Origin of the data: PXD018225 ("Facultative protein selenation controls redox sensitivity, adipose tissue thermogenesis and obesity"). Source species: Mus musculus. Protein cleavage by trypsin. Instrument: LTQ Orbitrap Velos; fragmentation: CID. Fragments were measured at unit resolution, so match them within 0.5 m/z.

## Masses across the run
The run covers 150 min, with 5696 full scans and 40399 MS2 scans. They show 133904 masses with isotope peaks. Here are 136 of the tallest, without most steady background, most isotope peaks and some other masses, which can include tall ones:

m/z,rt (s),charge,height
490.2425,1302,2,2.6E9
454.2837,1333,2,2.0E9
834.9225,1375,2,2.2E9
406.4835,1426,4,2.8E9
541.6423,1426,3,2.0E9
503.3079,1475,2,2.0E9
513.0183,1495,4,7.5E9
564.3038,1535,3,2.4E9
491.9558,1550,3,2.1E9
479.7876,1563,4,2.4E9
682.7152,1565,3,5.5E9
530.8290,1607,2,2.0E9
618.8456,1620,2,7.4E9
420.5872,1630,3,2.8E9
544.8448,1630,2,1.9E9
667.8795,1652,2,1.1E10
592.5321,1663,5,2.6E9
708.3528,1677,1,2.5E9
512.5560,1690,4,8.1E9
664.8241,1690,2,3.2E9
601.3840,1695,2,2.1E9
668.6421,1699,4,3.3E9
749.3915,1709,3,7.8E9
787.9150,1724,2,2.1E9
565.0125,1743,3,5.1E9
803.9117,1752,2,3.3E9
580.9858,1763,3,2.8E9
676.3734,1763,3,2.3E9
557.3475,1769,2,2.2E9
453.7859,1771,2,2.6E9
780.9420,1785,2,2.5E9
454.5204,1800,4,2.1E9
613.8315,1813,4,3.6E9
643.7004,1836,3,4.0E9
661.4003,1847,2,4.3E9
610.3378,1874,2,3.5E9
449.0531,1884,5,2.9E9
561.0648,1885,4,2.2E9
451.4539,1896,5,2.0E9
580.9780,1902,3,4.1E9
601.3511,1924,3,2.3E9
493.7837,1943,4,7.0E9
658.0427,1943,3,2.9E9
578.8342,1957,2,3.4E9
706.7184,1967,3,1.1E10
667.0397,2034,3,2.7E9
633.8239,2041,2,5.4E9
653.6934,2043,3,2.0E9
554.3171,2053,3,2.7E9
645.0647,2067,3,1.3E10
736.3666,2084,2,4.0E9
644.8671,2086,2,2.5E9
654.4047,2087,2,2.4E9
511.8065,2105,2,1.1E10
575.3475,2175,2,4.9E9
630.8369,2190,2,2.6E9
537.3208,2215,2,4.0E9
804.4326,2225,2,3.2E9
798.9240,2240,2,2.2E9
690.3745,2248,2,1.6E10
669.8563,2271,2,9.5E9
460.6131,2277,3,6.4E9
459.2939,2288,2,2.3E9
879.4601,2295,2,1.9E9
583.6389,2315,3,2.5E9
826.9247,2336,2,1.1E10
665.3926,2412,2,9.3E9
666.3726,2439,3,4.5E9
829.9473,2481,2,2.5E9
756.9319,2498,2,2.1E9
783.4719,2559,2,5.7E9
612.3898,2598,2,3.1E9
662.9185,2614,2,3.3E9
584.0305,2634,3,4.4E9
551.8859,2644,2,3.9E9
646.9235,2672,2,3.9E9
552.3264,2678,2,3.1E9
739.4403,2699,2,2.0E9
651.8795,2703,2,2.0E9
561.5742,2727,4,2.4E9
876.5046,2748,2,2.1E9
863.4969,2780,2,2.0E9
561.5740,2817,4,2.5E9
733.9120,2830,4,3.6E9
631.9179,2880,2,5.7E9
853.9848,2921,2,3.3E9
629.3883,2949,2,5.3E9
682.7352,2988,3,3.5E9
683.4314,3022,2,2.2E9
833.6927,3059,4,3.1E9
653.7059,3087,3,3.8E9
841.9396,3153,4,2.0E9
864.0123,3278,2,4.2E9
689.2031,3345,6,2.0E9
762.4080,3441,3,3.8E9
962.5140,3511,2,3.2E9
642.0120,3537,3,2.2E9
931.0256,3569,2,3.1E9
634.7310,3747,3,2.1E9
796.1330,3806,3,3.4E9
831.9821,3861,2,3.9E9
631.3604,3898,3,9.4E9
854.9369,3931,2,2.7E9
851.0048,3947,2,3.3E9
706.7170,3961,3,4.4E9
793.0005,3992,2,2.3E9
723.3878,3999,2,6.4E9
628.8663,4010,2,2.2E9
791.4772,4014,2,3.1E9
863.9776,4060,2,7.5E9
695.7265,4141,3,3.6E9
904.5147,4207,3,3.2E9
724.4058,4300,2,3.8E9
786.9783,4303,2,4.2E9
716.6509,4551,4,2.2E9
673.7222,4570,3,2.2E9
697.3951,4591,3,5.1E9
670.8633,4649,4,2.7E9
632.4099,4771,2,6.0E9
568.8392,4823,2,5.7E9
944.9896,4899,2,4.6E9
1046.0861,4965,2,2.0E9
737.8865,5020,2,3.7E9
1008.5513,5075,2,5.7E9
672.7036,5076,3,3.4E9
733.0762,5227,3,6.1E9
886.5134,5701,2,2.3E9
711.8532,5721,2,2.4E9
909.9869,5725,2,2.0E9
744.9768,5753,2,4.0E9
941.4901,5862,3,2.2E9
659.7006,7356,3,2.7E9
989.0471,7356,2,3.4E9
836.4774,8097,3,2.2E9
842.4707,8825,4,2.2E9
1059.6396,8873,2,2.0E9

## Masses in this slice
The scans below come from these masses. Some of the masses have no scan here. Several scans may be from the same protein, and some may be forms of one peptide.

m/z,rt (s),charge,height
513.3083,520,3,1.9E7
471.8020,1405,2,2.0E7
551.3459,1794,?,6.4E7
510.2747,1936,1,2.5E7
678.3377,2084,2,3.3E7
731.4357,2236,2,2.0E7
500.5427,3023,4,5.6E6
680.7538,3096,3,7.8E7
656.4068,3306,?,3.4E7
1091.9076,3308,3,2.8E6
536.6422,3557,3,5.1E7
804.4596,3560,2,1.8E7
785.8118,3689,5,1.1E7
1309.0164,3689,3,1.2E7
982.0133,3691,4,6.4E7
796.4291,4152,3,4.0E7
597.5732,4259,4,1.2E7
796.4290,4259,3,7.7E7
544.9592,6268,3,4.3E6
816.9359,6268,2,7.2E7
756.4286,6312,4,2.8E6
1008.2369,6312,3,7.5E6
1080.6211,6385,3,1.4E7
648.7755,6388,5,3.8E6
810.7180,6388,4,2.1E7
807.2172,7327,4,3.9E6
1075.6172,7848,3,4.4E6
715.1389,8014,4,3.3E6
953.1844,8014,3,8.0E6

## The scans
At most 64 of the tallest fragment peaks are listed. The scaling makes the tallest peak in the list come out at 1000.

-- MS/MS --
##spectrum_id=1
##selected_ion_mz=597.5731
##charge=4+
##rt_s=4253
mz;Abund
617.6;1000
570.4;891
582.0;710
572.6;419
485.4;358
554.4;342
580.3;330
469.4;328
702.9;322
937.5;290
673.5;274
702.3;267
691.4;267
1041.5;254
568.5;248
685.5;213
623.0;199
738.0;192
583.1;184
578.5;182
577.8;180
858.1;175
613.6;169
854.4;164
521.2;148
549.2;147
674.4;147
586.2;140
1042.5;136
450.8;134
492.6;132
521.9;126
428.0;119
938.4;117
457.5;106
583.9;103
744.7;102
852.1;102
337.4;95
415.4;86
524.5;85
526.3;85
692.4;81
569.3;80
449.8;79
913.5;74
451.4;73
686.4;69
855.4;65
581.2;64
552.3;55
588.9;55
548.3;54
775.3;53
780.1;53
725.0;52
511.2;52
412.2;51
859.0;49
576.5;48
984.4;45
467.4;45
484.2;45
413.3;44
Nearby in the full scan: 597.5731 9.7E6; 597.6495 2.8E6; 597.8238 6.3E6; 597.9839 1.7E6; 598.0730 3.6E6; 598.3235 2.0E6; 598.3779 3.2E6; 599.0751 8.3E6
First choice: [+229.1629]-WGLVC[+125.0477]AGLADM[+15.9949]ARPAEK[+229.1629] - 99%
Protein: Mitochondrial pyruvate carrier 2 (Mpc2, Q9D023)
Identified fragments:
617.6 y9++
582.0 y8++
673.5 y4+
702.3 y11++
1041.5 b7+
568.5 y13+++ or b3-H2O+
685.5 b4+
738.0 y12++
577.8 b8++
858.1 b13++
613.6 b9++
674.4 y4+ M+1
586.2 b3+
1042.5 b7+ M+1
744.7 b11++
852.1 y13++
337.4 y4++
415.4 y5++
524.5 y7++
449.8 y10+++
913.5 b5+
686.4 b4+ M+1
780.1 b12++
412.2 y9+++
576.5 y3+
984.4 b6+

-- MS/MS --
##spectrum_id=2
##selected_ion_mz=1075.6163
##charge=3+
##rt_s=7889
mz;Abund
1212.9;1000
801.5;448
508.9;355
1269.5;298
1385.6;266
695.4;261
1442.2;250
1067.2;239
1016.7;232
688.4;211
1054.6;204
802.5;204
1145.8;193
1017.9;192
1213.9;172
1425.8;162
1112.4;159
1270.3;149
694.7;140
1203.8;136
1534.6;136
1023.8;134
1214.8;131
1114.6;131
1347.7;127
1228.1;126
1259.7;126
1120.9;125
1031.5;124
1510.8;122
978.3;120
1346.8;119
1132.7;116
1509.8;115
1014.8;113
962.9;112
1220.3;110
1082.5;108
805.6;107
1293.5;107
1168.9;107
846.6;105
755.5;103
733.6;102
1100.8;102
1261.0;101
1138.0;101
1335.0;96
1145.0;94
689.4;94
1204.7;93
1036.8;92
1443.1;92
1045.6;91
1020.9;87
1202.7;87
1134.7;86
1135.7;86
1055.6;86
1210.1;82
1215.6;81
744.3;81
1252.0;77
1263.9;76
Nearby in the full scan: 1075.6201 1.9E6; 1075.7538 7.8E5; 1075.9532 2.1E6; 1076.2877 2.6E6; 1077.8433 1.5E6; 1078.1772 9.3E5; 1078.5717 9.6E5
First choice: [+229.1629]-IITMLPSSMNAVEVYSGAN[+0.9840]GILK[+229.1629]K[+229.1629] - 98%
Protein: 3-hydroxyisobutyrate dehydrogenase, mitochondrial (Hibadh, Q99L13)
Identified fragments:
1212.9 y19++
801.5 b5+
508.9 y5++
1269.5 y20++
1385.6 y22++
1442.2 y23++
1016.7 y5+
688.4 b4+
1054.6 b8-H2O+
802.5 b5+ M+1
1017.9 y5+ M+1
1203.8 b9+ or y19-H2O++
1259.7 y8+
1120.9 y17++
1510.8 y10+ M+1
1346.8 y9+
1509.8 y10+
846.6 y3+
755.5 y10++
733.6 y2+
1335.0 y21++
689.4 b4+ M+1
1202.7 y7+
1055.6 b8-H2O+ M+1
744.3 b12++

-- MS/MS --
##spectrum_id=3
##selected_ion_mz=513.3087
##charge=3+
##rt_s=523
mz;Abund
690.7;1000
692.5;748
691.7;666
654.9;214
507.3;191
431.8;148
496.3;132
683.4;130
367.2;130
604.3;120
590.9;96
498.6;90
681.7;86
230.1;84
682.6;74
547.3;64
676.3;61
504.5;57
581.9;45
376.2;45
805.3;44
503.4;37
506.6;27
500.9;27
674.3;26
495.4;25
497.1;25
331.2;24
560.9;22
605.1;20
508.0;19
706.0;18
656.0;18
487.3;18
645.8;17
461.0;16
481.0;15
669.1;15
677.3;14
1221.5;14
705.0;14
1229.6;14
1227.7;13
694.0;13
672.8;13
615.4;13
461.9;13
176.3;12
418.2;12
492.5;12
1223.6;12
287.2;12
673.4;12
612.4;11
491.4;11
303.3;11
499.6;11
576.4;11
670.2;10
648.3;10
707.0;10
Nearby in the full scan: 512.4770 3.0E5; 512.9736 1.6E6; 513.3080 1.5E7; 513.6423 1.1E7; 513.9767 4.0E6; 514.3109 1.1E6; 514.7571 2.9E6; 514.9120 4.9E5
First choice: [+229.1629]-TSEEEK[+229.1629]K[+229.1629] - 99%
Protein: Regulator of microtubule dynamics protein 1 (Rmdn1, Q9DCV4)
Identified fragments:
507.3 prec-H2O+++
431.8 y3++
496.3 y4++
367.2 y2++
604.3 y6++
547.3 b3+
676.3 b4+
581.9 b6++
376.2 y1+
805.3 b5+
331.2 b1+
560.9 y5++
677.3 b4+ M+1

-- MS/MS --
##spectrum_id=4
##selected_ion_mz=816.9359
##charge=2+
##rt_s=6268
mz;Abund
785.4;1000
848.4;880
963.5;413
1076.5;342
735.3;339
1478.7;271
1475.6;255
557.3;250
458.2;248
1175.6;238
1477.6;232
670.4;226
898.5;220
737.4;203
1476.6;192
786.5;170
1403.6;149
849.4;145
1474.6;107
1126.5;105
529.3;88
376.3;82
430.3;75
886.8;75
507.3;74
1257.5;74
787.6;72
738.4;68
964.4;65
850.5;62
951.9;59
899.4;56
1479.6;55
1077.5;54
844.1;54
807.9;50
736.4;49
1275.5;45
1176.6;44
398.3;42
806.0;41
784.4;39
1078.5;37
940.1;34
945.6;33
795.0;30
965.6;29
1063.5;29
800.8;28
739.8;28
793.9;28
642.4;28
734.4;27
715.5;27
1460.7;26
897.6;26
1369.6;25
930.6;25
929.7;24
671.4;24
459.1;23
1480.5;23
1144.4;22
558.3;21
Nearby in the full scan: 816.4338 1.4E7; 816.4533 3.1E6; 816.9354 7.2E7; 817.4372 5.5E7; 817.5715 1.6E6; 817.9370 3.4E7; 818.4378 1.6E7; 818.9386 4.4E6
First choice: [+229.1629]-C[+125.0477]VIDIC[+125.0477]MK[+229.1629] - 99%
Protein: Eukaryotic translation initiation factor 3 subunit D (Eif3d, O70194)
Identified fragments:
785.4 b4+
848.4 y4+
963.5 y5+
1076.5 y6+
735.3 y3+
557.3 b2+
458.2 b1+
1175.6 y7+
670.4 b3+
898.5 b5+
786.5 b4+ M+1
849.4 y4+ M+1
1126.5 b6+
529.3 a2+
376.3 y1+
430.3 a1+
507.3 y2+
1257.5 b7+
964.4 y5+ M+1
899.4 b5+ M+1
1077.5 y6+ M+1
807.9 prec-H2O++
736.4 y3+ M+1
1176.6 y7+ M+1
642.4 a3+
671.4 b3+ M+1
459.1 b1+ M+1
558.3 b2+ M+1

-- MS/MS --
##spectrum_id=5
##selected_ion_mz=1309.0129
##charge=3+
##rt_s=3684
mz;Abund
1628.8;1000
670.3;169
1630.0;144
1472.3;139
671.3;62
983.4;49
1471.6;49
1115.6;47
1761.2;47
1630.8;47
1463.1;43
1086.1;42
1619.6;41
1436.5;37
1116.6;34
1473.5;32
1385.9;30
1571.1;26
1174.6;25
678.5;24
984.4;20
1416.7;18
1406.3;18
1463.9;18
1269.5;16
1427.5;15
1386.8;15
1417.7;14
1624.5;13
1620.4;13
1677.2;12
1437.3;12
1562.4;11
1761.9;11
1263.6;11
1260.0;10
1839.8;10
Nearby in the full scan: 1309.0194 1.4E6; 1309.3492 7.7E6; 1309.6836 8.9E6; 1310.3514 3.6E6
First choice: [+229.1629]-VLVHPPQDGEDEPELVQK[+229.1629]ETATAPTDPPAPTST - 90%
Protein: ATP-dependent Clp protease proteolytic subunit, mitochondrial (Clpp, O88696)
Identified fragments:
1628.8 b26++
670.3 y7+
671.3 y7+ M+1
983.4 y10+
1471.6 b23++
1115.6 b8+
1761.2 b29++
1086.1 b26+++
1619.6 b26-H2O++
1436.5 b22++
1116.6 b8+ M+1
1385.9 b21++
1571.1 b25++
1174.6 b29+++
678.5 b4+
984.4 y10+ M+1

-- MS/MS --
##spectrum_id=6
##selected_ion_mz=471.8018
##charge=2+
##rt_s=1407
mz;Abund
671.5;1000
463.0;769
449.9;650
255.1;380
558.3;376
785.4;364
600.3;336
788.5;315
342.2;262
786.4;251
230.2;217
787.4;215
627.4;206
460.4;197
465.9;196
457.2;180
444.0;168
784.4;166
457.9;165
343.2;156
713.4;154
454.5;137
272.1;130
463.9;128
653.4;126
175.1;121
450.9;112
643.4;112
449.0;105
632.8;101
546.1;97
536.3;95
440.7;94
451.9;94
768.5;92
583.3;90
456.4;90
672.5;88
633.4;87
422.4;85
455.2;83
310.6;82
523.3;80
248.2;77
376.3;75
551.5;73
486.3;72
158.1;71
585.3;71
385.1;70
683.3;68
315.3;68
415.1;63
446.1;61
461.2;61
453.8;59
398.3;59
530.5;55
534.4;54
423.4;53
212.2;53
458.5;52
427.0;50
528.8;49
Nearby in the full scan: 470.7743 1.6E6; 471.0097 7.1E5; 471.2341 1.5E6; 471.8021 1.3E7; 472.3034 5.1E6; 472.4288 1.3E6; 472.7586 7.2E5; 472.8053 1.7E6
First choice: [+229.1629]-IAGSLPR - 95%
Protein: Nesprin-2 (Syne2, Q6ZWQ0)
Identified fragments:
671.5 b5+
463.0 prec-H2O++
255.1 y2-NH3+
558.3 b4+
600.3 y6+
343.2 b1+
272.1 y2+
653.4 b5-H2O+
175.1 y1+
643.4 a5+
768.5 b6+
583.3 y6-NH3+
672.5 b5+ M+1
455.2 y4-NH3+
158.1 y1-NH3+
385.1 y3+
315.3 a1+

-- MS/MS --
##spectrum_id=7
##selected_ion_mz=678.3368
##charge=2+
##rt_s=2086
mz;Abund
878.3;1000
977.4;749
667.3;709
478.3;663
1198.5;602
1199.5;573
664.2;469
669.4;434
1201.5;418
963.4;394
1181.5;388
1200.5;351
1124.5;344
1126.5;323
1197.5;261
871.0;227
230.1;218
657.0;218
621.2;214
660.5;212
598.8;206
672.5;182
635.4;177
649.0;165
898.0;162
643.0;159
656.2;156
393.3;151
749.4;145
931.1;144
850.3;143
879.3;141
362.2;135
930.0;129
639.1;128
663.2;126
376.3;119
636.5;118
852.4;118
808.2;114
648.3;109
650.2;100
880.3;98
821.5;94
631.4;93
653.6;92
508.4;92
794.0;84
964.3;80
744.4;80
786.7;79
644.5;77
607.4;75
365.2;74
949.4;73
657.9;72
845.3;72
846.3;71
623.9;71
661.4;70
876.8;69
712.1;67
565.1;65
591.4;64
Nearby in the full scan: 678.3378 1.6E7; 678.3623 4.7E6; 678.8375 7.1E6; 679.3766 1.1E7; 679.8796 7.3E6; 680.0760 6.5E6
First choice: [+229.1629]-YC[+125.0477]QEVFGR - 99%
Protein: Nesprin-2 (Syne2, Q6ZWQ0) (or a close relative)
Identified fragments:
878.3 b4+
977.4 b5+
478.3 y4+
669.4 prec-H2O++
963.4 y7+
1181.5 b7+
1124.5 b6+
621.2 b2+
393.3 b1+
749.4 b3+
879.3 b4+ M+1
362.2 y3-NH3+
964.3 y7+ M+1
607.4 y5+
365.2 a1+
949.4 a5+

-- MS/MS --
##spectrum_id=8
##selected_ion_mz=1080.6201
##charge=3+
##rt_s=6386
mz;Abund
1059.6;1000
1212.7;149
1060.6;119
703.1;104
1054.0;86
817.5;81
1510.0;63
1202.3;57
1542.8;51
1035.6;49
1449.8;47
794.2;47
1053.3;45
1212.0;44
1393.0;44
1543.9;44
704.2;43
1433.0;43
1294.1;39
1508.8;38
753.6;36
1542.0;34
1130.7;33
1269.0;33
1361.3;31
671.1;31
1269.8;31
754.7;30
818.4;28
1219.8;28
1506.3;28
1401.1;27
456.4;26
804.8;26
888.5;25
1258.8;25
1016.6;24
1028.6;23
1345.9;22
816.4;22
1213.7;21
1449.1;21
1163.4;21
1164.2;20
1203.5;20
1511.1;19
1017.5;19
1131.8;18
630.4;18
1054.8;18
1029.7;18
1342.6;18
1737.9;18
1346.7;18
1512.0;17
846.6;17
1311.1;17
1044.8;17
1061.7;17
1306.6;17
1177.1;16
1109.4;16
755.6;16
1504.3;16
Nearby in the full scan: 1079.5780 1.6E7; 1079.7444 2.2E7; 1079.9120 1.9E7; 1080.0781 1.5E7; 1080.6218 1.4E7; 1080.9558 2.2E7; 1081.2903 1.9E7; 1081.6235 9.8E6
Compared with scan 2, the neutral mass is about 15.01 Da heavier. Recurring here: scan 2's y5+ and y20++. Moved by the same mass, divided by the ion's charge: scan 2's y22++ to 1393.0.
First choice: [+229.1629]-IITM[+15.9949]LPSSMNAVEVYSGANGILK[+229.1629]K[+229.1629] - 98%
Protein: 3-hydroxyisobutyrate dehydrogenase, mitochondrial (Hibadh, Q99L13)
Identified fragments:
703.1 b11++
817.5 b5+
1212.0 y19++
1393.0 y22++
1433.0 b23++
1508.8 y10+
1130.7 y6+
1269.0 y20++
818.4 b5+ M+1
1219.8 b9+
456.4 b2+
1258.8 y8+
1016.6 y5+
1345.9 y9+
1017.5 y5+ M+1
1131.8 y6+ M+1
1346.7 y9+ M+1

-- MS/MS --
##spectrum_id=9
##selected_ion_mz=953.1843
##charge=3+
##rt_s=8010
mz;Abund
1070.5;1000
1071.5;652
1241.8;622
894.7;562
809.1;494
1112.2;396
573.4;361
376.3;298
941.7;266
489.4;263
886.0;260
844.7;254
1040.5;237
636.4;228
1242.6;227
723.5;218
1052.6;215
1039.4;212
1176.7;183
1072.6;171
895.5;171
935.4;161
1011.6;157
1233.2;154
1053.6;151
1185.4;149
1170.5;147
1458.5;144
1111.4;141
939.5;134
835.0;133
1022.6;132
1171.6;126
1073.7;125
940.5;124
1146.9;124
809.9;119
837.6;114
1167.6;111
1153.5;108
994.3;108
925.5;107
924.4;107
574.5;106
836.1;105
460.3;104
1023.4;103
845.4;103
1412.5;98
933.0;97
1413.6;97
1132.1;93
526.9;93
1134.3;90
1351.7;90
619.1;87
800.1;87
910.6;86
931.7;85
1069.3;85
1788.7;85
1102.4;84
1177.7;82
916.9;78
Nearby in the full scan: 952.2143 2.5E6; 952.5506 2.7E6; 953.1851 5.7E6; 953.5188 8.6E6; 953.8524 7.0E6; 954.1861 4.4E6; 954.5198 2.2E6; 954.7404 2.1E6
First choice: [+229.1629]-VMIPLSSIPTYNAAMDSNSFLK[+229.1629] - 99%
Protein: Zinc fingers and homeoboxes protein 3 (Zhx3, Q8C0Q2)
Identified fragments:
1070.5 b8+
1071.5 b8+ M+1
1241.8 y9+ or b21++
894.7 y14++
809.1 b13++
573.4 b3+
376.3 y1+
489.4 y2+
844.7 b14++
636.4 y3+
723.5 y4+
1052.6 b8-H2O+
1039.4 y7+
1053.6 b8-H2O+ M+1
1185.4 b20++
1170.5 y8+
939.5 b7-H2O+
1022.6 y7-NH3+
1171.6 y8+ M+1
837.6 y5+
1167.6 b9+
1153.5 y8-NH3+
924.4 y6+
574.5 b3+ M+1
460.3 b2+
800.1 b13-H2O++

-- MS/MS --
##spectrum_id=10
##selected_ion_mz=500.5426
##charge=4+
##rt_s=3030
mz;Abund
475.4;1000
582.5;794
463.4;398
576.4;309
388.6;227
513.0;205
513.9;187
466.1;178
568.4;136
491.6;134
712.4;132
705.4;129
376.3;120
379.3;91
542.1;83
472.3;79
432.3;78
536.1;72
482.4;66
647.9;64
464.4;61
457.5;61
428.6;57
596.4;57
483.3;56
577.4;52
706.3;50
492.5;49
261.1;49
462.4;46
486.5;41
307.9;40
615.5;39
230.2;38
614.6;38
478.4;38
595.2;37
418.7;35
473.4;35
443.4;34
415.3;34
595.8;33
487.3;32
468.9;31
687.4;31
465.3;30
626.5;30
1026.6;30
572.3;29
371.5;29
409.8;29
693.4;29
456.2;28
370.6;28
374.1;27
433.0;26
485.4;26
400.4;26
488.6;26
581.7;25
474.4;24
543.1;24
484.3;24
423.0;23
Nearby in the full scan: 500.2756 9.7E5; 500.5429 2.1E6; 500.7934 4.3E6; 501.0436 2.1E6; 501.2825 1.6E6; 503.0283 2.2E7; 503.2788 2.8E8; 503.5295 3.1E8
First choice: [+229.1629]-LRDIEGLHMELSK[+229.1629] - 99%
Protein: Nesprin-2 (Syne2, Q6ZWQ0)
Identified fragments:
475.4 b10+++
582.5 b8++
463.4 y2+
576.4 y3+
388.6 b8+++
513.0 b11+++
712.4 b10++
705.4 y4+
376.3 y1+
542.1 b12+++
482.4 b2-NH3+
647.9 b9++
464.4 y2+ M+1
577.4 y3+ M+1
706.3 y4+ M+1
687.4 y4-H2O+
1026.6 b7+
572.3 y8++
693.4 y10++

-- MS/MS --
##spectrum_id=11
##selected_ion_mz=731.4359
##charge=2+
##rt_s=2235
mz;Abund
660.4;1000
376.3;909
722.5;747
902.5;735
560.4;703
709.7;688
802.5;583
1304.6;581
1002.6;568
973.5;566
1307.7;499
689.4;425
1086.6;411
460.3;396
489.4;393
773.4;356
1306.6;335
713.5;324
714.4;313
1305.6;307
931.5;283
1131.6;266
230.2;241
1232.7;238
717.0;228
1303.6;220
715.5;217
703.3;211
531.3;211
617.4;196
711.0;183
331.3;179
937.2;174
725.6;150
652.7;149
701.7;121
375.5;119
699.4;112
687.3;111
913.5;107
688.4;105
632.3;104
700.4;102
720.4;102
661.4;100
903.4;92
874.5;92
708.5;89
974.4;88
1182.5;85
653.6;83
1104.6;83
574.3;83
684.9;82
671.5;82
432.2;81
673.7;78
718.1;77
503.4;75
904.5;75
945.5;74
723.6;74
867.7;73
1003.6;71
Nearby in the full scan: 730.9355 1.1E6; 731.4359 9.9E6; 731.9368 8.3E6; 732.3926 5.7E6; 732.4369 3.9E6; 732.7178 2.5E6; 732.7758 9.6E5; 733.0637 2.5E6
First choice: [+229.1629]-TEAELEALK[+229.1629] - 99%
Protein: Nesprin-2 (Syne2, Q6ZWQ0)
Identified fragments:
660.4 b4+
376.3 y1+
722.5 prec-H2O++
902.5 b6+
560.4 y3+
802.5 y5+
1002.6 y7+
973.5 b7+
689.4 y4+
1086.6 b8+
460.3 b2+
489.4 y2+
773.4 b5+
931.5 y6+
1131.6 y8+
531.3 b3+
331.3 b1+
913.5 y6-H2O+
632.3 a4+
661.4 b4+ M+1
903.4 b6+ M+1
874.5 a6+
974.4 b7+ M+1
432.2 a2+
503.4 a3+
945.5 a7+
1003.6 y7+ M+1

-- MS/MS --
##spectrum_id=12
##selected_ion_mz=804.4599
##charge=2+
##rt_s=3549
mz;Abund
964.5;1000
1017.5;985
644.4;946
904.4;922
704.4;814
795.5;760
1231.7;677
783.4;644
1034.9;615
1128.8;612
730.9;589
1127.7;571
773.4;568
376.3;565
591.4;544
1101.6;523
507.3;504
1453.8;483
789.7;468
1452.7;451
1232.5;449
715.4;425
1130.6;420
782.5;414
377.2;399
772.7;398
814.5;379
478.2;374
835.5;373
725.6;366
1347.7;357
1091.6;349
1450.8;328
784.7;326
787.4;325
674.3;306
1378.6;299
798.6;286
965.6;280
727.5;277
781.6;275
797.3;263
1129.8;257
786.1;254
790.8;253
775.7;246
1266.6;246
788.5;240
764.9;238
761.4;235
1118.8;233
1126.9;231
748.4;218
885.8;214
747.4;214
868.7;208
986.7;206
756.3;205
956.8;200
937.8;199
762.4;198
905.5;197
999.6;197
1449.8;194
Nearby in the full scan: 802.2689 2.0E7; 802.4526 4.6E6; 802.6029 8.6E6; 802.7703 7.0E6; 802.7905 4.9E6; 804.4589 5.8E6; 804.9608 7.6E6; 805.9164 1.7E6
First choice: [+229.1629]-FTIIMEHMK[+229.1629] - 99%
Protein: Macrophage scavenger receptor types I and II (Msr1, P30204)
Identified fragments:
964.5 b6+
1017.5 y6+
644.4 y3+
904.4 y5+
704.4 b4+
795.5 prec-H2O++
1231.7 y8+
773.4 y4+
376.3 y1+
591.4 b3+
1101.6 b7+
507.3 y2+
1130.6 y7+
478.2 b2+
835.5 b5+
965.6 b6+ M+1
905.5 y5+ M+1
999.6 y6-H2O+

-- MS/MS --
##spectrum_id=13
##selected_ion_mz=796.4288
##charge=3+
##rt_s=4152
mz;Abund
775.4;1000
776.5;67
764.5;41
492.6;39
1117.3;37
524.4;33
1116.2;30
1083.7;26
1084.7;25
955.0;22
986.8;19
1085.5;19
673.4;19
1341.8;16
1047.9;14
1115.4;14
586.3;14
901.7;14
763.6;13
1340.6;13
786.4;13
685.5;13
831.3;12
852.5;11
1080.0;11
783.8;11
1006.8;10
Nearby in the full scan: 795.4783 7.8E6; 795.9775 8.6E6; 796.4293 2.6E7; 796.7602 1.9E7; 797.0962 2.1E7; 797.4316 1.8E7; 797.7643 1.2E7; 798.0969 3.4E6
The same neutral mass as scan 1, at another charge, but 2 min earlier. Shared peaks include that scan's b3+, b4+, y4+ and y7++.
First choice: [+229.1629]-WGLVC[+125.0477]AGLADM[+15.9949]ARPAEK[+229.1629] - 90%
Protein: Mitochondrial pyruvate carrier 2 (Mpc2, Q9D023)
Identified fragments:
524.4 y7++
673.4 y4+
586.3 b3+
685.5 b4+

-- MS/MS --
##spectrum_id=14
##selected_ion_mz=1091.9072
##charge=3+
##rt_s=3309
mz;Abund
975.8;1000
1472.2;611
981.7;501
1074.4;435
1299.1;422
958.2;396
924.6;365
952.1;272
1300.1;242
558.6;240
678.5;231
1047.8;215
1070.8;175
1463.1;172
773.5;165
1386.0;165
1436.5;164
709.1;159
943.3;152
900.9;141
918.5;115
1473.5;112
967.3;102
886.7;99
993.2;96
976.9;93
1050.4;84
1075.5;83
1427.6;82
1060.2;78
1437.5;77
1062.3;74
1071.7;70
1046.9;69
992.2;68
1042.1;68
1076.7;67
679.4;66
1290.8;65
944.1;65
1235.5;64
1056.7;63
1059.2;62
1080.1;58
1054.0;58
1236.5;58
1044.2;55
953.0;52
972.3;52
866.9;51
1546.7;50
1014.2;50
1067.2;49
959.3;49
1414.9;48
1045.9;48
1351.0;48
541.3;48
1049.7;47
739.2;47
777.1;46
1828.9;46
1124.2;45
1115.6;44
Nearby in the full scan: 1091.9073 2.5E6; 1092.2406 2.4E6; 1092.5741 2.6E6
Against scan 5, this peptide measures about 651.32 Da lighter. Shared peaks include scan 5's b4+, b8+, b21++ and b22++.
First choice: [+229.1629]-VLVHPPQDGEDEPELVQK[+229.1629]ETATAPTD - 99%
Protein: ATP-dependent Clp protease proteolytic subunit, mitochondrial (Clpp, O88696)
Identified fragments:
1472.2 b23++
981.7 b23+++
1299.1 y22++
958.2 b22+++
924.6 b21+++
558.6 b8++
678.5 b4+
1047.8 b25+++ or b17-H2O++
1463.1 b23-H2O++ or b23-NH3++
773.5 b12++
1386.0 b21++
1436.5 b22++
709.1 b11++
943.3 b15++
900.9 b20+++
1473.5 y25++
886.7 b14++
1427.6 b22-H2O++ or b22-NH3++
679.4 b4+ M+1
1056.7 b17++
1080.1 y18++
541.3 b3+
1115.6 b8+

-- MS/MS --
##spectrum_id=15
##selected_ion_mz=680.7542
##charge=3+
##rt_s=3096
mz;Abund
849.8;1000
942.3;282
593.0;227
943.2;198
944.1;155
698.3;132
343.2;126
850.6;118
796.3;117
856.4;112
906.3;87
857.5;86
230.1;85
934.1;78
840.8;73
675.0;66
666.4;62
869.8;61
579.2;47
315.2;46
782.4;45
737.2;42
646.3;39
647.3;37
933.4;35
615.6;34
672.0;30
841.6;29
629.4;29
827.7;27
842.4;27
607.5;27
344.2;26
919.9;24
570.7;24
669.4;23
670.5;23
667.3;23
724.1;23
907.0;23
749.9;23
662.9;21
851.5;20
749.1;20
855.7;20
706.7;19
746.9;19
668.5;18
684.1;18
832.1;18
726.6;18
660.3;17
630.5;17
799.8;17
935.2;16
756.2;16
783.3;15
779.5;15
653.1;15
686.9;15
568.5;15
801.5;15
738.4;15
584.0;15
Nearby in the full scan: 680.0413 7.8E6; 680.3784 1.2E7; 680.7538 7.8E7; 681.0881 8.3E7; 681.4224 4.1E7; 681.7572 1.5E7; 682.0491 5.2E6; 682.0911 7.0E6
First choice: [+229.1629]-LPQTGTK[+229.1629]PLPVFQR - 99%
Protein: Nesprin-2 (Syne2, Q6ZWQ0)
Identified fragments:
849.8 y13++
593.0 b7++
698.3 b9++ or a5+
343.2 b1+
796.3 b11++
856.4 y7+
315.2 a1+
646.3 y5+
629.4 y5-NH3+
607.5 y8++
669.4 b4+

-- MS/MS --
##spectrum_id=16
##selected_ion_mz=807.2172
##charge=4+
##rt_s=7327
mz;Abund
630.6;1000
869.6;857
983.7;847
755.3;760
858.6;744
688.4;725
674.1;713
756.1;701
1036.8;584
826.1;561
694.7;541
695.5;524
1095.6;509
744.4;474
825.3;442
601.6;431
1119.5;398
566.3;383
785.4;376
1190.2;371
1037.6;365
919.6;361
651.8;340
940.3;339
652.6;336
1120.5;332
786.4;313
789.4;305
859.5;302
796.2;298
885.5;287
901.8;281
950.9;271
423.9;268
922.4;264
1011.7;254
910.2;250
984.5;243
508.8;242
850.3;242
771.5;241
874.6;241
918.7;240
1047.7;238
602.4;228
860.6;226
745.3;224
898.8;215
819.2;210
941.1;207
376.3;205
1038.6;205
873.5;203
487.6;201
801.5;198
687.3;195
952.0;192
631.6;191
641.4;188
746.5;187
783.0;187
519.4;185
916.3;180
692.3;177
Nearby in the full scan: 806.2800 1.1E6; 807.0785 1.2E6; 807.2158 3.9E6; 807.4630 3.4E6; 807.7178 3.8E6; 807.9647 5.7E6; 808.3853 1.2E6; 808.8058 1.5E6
First choice: [+229.1629]-IITMLPSSMNAVEVYSGAN[+0.9840]GILK[+229.1629]K[+229.1629] with an M+1 precursor - 90%
Protein: 3-hydroxyisobutyrate dehydrogenase, mitochondrial (Hibadh, Q99L13)
Identified fragments:
630.6 y8++
869.6 y12++
983.7 b16++
858.6 b14++
688.4 b4+
674.1 y9++
744.4 b12++
1190.2 b21++
940.3 b15++
423.9 y3++
1011.7 y15++
1047.7 b18++
376.3 y1+
801.5 b5+

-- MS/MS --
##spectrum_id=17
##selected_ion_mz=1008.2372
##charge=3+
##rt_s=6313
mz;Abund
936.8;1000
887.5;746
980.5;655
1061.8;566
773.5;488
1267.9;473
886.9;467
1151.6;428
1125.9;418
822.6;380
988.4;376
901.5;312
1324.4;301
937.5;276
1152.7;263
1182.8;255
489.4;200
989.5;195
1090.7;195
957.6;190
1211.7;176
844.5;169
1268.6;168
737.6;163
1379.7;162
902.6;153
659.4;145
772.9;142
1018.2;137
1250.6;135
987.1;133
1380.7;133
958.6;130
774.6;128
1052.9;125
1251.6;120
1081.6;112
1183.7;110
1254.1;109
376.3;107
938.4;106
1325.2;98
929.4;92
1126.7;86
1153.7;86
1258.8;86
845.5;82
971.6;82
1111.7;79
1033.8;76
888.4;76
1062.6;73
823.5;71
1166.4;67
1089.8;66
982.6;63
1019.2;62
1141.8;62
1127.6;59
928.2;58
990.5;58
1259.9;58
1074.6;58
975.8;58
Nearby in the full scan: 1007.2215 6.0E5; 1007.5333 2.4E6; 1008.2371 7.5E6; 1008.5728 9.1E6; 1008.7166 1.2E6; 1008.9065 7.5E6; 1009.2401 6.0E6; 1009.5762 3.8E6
First choice: [+229.1629]-RIITMLPSSMNAVEVYSGANGILK[+229.1629] - 99%
Protein: 3-hydroxyisobutyrate dehydrogenase, mitochondrial (Hibadh, Q99L13)
Identified fragments:
936.8 b15++
1061.8 b17++
773.5 y5+
1267.9 b22++
886.9 b14++
1151.6 y9+
1125.9 b19++
822.6 b13++
988.4 y8+
901.5 y7+
1324.4 b23++
1152.7 y9+ M+1
1182.8 b20++
489.4 y2+
989.5 y8+ M+1
957.6 b6+
844.5 y6+ or b5+
737.6 b11++
1379.7 y11+
902.6 y7+ M+1
659.4 y4+
772.9 b12++
1018.2 b16++
1250.6 y10+
1380.7 y11+ M+1
958.6 b6+ M+1
774.6 y5+ M+1
1251.6 y10+ M+1
376.3 y1+
1258.8 b22-H2O++
971.6 y8-NH3+
1033.8 y18++
1141.8 b8+

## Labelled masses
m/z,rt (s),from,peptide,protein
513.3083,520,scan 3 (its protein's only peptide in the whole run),[+229.1629]-TSEEEK[+229.1629]K[+229.1629],Rmdn1 (rests on one peptide)
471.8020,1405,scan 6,[+229.1629]-IAGSLPR,Syne2
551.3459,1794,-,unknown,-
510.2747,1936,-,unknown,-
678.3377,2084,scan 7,[+229.1629]-YC[+125.0477]QEVFGR,Syne2 (or a close relative)
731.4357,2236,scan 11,[+229.1629]-TEAELEALK[+229.1629],Syne2
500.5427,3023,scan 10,[+229.1629]-LRDIEGLHMELSK[+229.1629],Syne2
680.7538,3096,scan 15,[+229.1629]-LPQTGTK[+229.1629]PLPVFQR,Syne2
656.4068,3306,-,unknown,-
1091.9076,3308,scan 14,[+229.1629]-VLVHPPQDGEDEPELVQK[+229.1629]ETATAPTD,Clpp
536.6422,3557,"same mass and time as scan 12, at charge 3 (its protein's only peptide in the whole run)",[+229.1629]-FTIIMEHMK[+229.1629],Msr1 (rests on one peptide)
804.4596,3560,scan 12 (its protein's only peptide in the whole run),[+229.1629]-FTIIMEHMK[+229.1629],Msr1 (rests on one peptide)
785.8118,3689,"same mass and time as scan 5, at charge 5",[+229.1629]-VLVHPPQDGEDEPELVQK[+229.1629]ETATAPTDPPAPTST,Clpp
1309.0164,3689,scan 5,[+229.1629]-VLVHPPQDGEDEPELVQK[+229.1629]ETATAPTDPPAPTST,Clpp
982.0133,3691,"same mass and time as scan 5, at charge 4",[+229.1629]-VLVHPPQDGEDEPELVQK[+229.1629]ETATAPTDPPAPTST,Clpp
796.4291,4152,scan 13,[+229.1629]-WGLVC[+125.0477]AGLADM[+15.9949]ARPAEK[+229.1629],Mpc2
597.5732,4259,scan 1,[+229.1629]-WGLVC[+125.0477]AGLADM[+15.9949]ARPAEK[+229.1629],Mpc2
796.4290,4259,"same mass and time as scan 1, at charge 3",[+229.1629]-WGLVC[+125.0477]AGLADM[+15.9949]ARPAEK[+229.1629],Mpc2
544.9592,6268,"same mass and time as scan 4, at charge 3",[+229.1629]-C[+125.0477]VIDIC[+125.0477]MK[+229.1629],Eif3d
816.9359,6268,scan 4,[+229.1629]-C[+125.0477]VIDIC[+125.0477]MK[+229.1629],Eif3d
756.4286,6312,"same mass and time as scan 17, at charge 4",[+229.1629]-RIITMLPSSMNAVEVYSGANGILK[+229.1629],Hibadh
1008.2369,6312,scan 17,[+229.1629]-RIITMLPSSMNAVEVYSGANGILK[+229.1629],Hibadh
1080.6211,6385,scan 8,[+229.1629]-IITM[+15.9949]LPSSMNAVEVYSGANGILK[+229.1629]K[+229.1629],Hibadh
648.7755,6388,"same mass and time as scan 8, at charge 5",[+229.1629]-IITM[+15.9949]LPSSMNAVEVYSGANGILK[+229.1629]K[+229.1629],Hibadh
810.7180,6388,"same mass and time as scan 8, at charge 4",[+229.1629]-IITM[+15.9949]LPSSMNAVEVYSGANGILK[+229.1629]K[+229.1629],Hibadh
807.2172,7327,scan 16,[+229.1629]-IITMLPSSMNAVEVYSGAN[+0.9840]GILK[+229.1629]K[+229.1629] with an M+1 precursor,Hibadh
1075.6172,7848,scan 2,[+229.1629]-IITMLPSSMNAVEVYSGAN[+0.9840]GILK[+229.1629]K[+229.1629],Hibadh
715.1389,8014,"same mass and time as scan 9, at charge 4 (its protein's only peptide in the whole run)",[+229.1629]-VMIPLSSIPTYNAAMDSNSFLK[+229.1629],Zhx3 (rests on one peptide)
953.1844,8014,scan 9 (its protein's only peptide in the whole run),[+229.1629]-VMIPLSSIPTYNAAMDSNSFLK[+229.1629],Zhx3 (rests on one peptide)

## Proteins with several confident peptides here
- Scans 2, 8, 16 and 17: 2 peptides of 3-hydroxyisobutyrate dehydrogenase, mitochondrial (Hibadh, Q99L13). These scans cover residues 97-121 of its 335 residues.
- Scans 5 and 14: 2 peptides of ATP-dependent Clp protease proteolytic subunit, mitochondrial (Clpp, O88696). These scans cover residues 240-272 of its 272 residues.
- Scans 6, 7, 10, 11 and 15: 5 peptides of Nesprin-2 (Syne2, Q6ZWQ0). These scans cover residues 1480-1486, 3221-3233, 3946-3959, 6319-6326 and 6555-6563 of its 6874 residues. 1 of the peptides could also come from a close relative.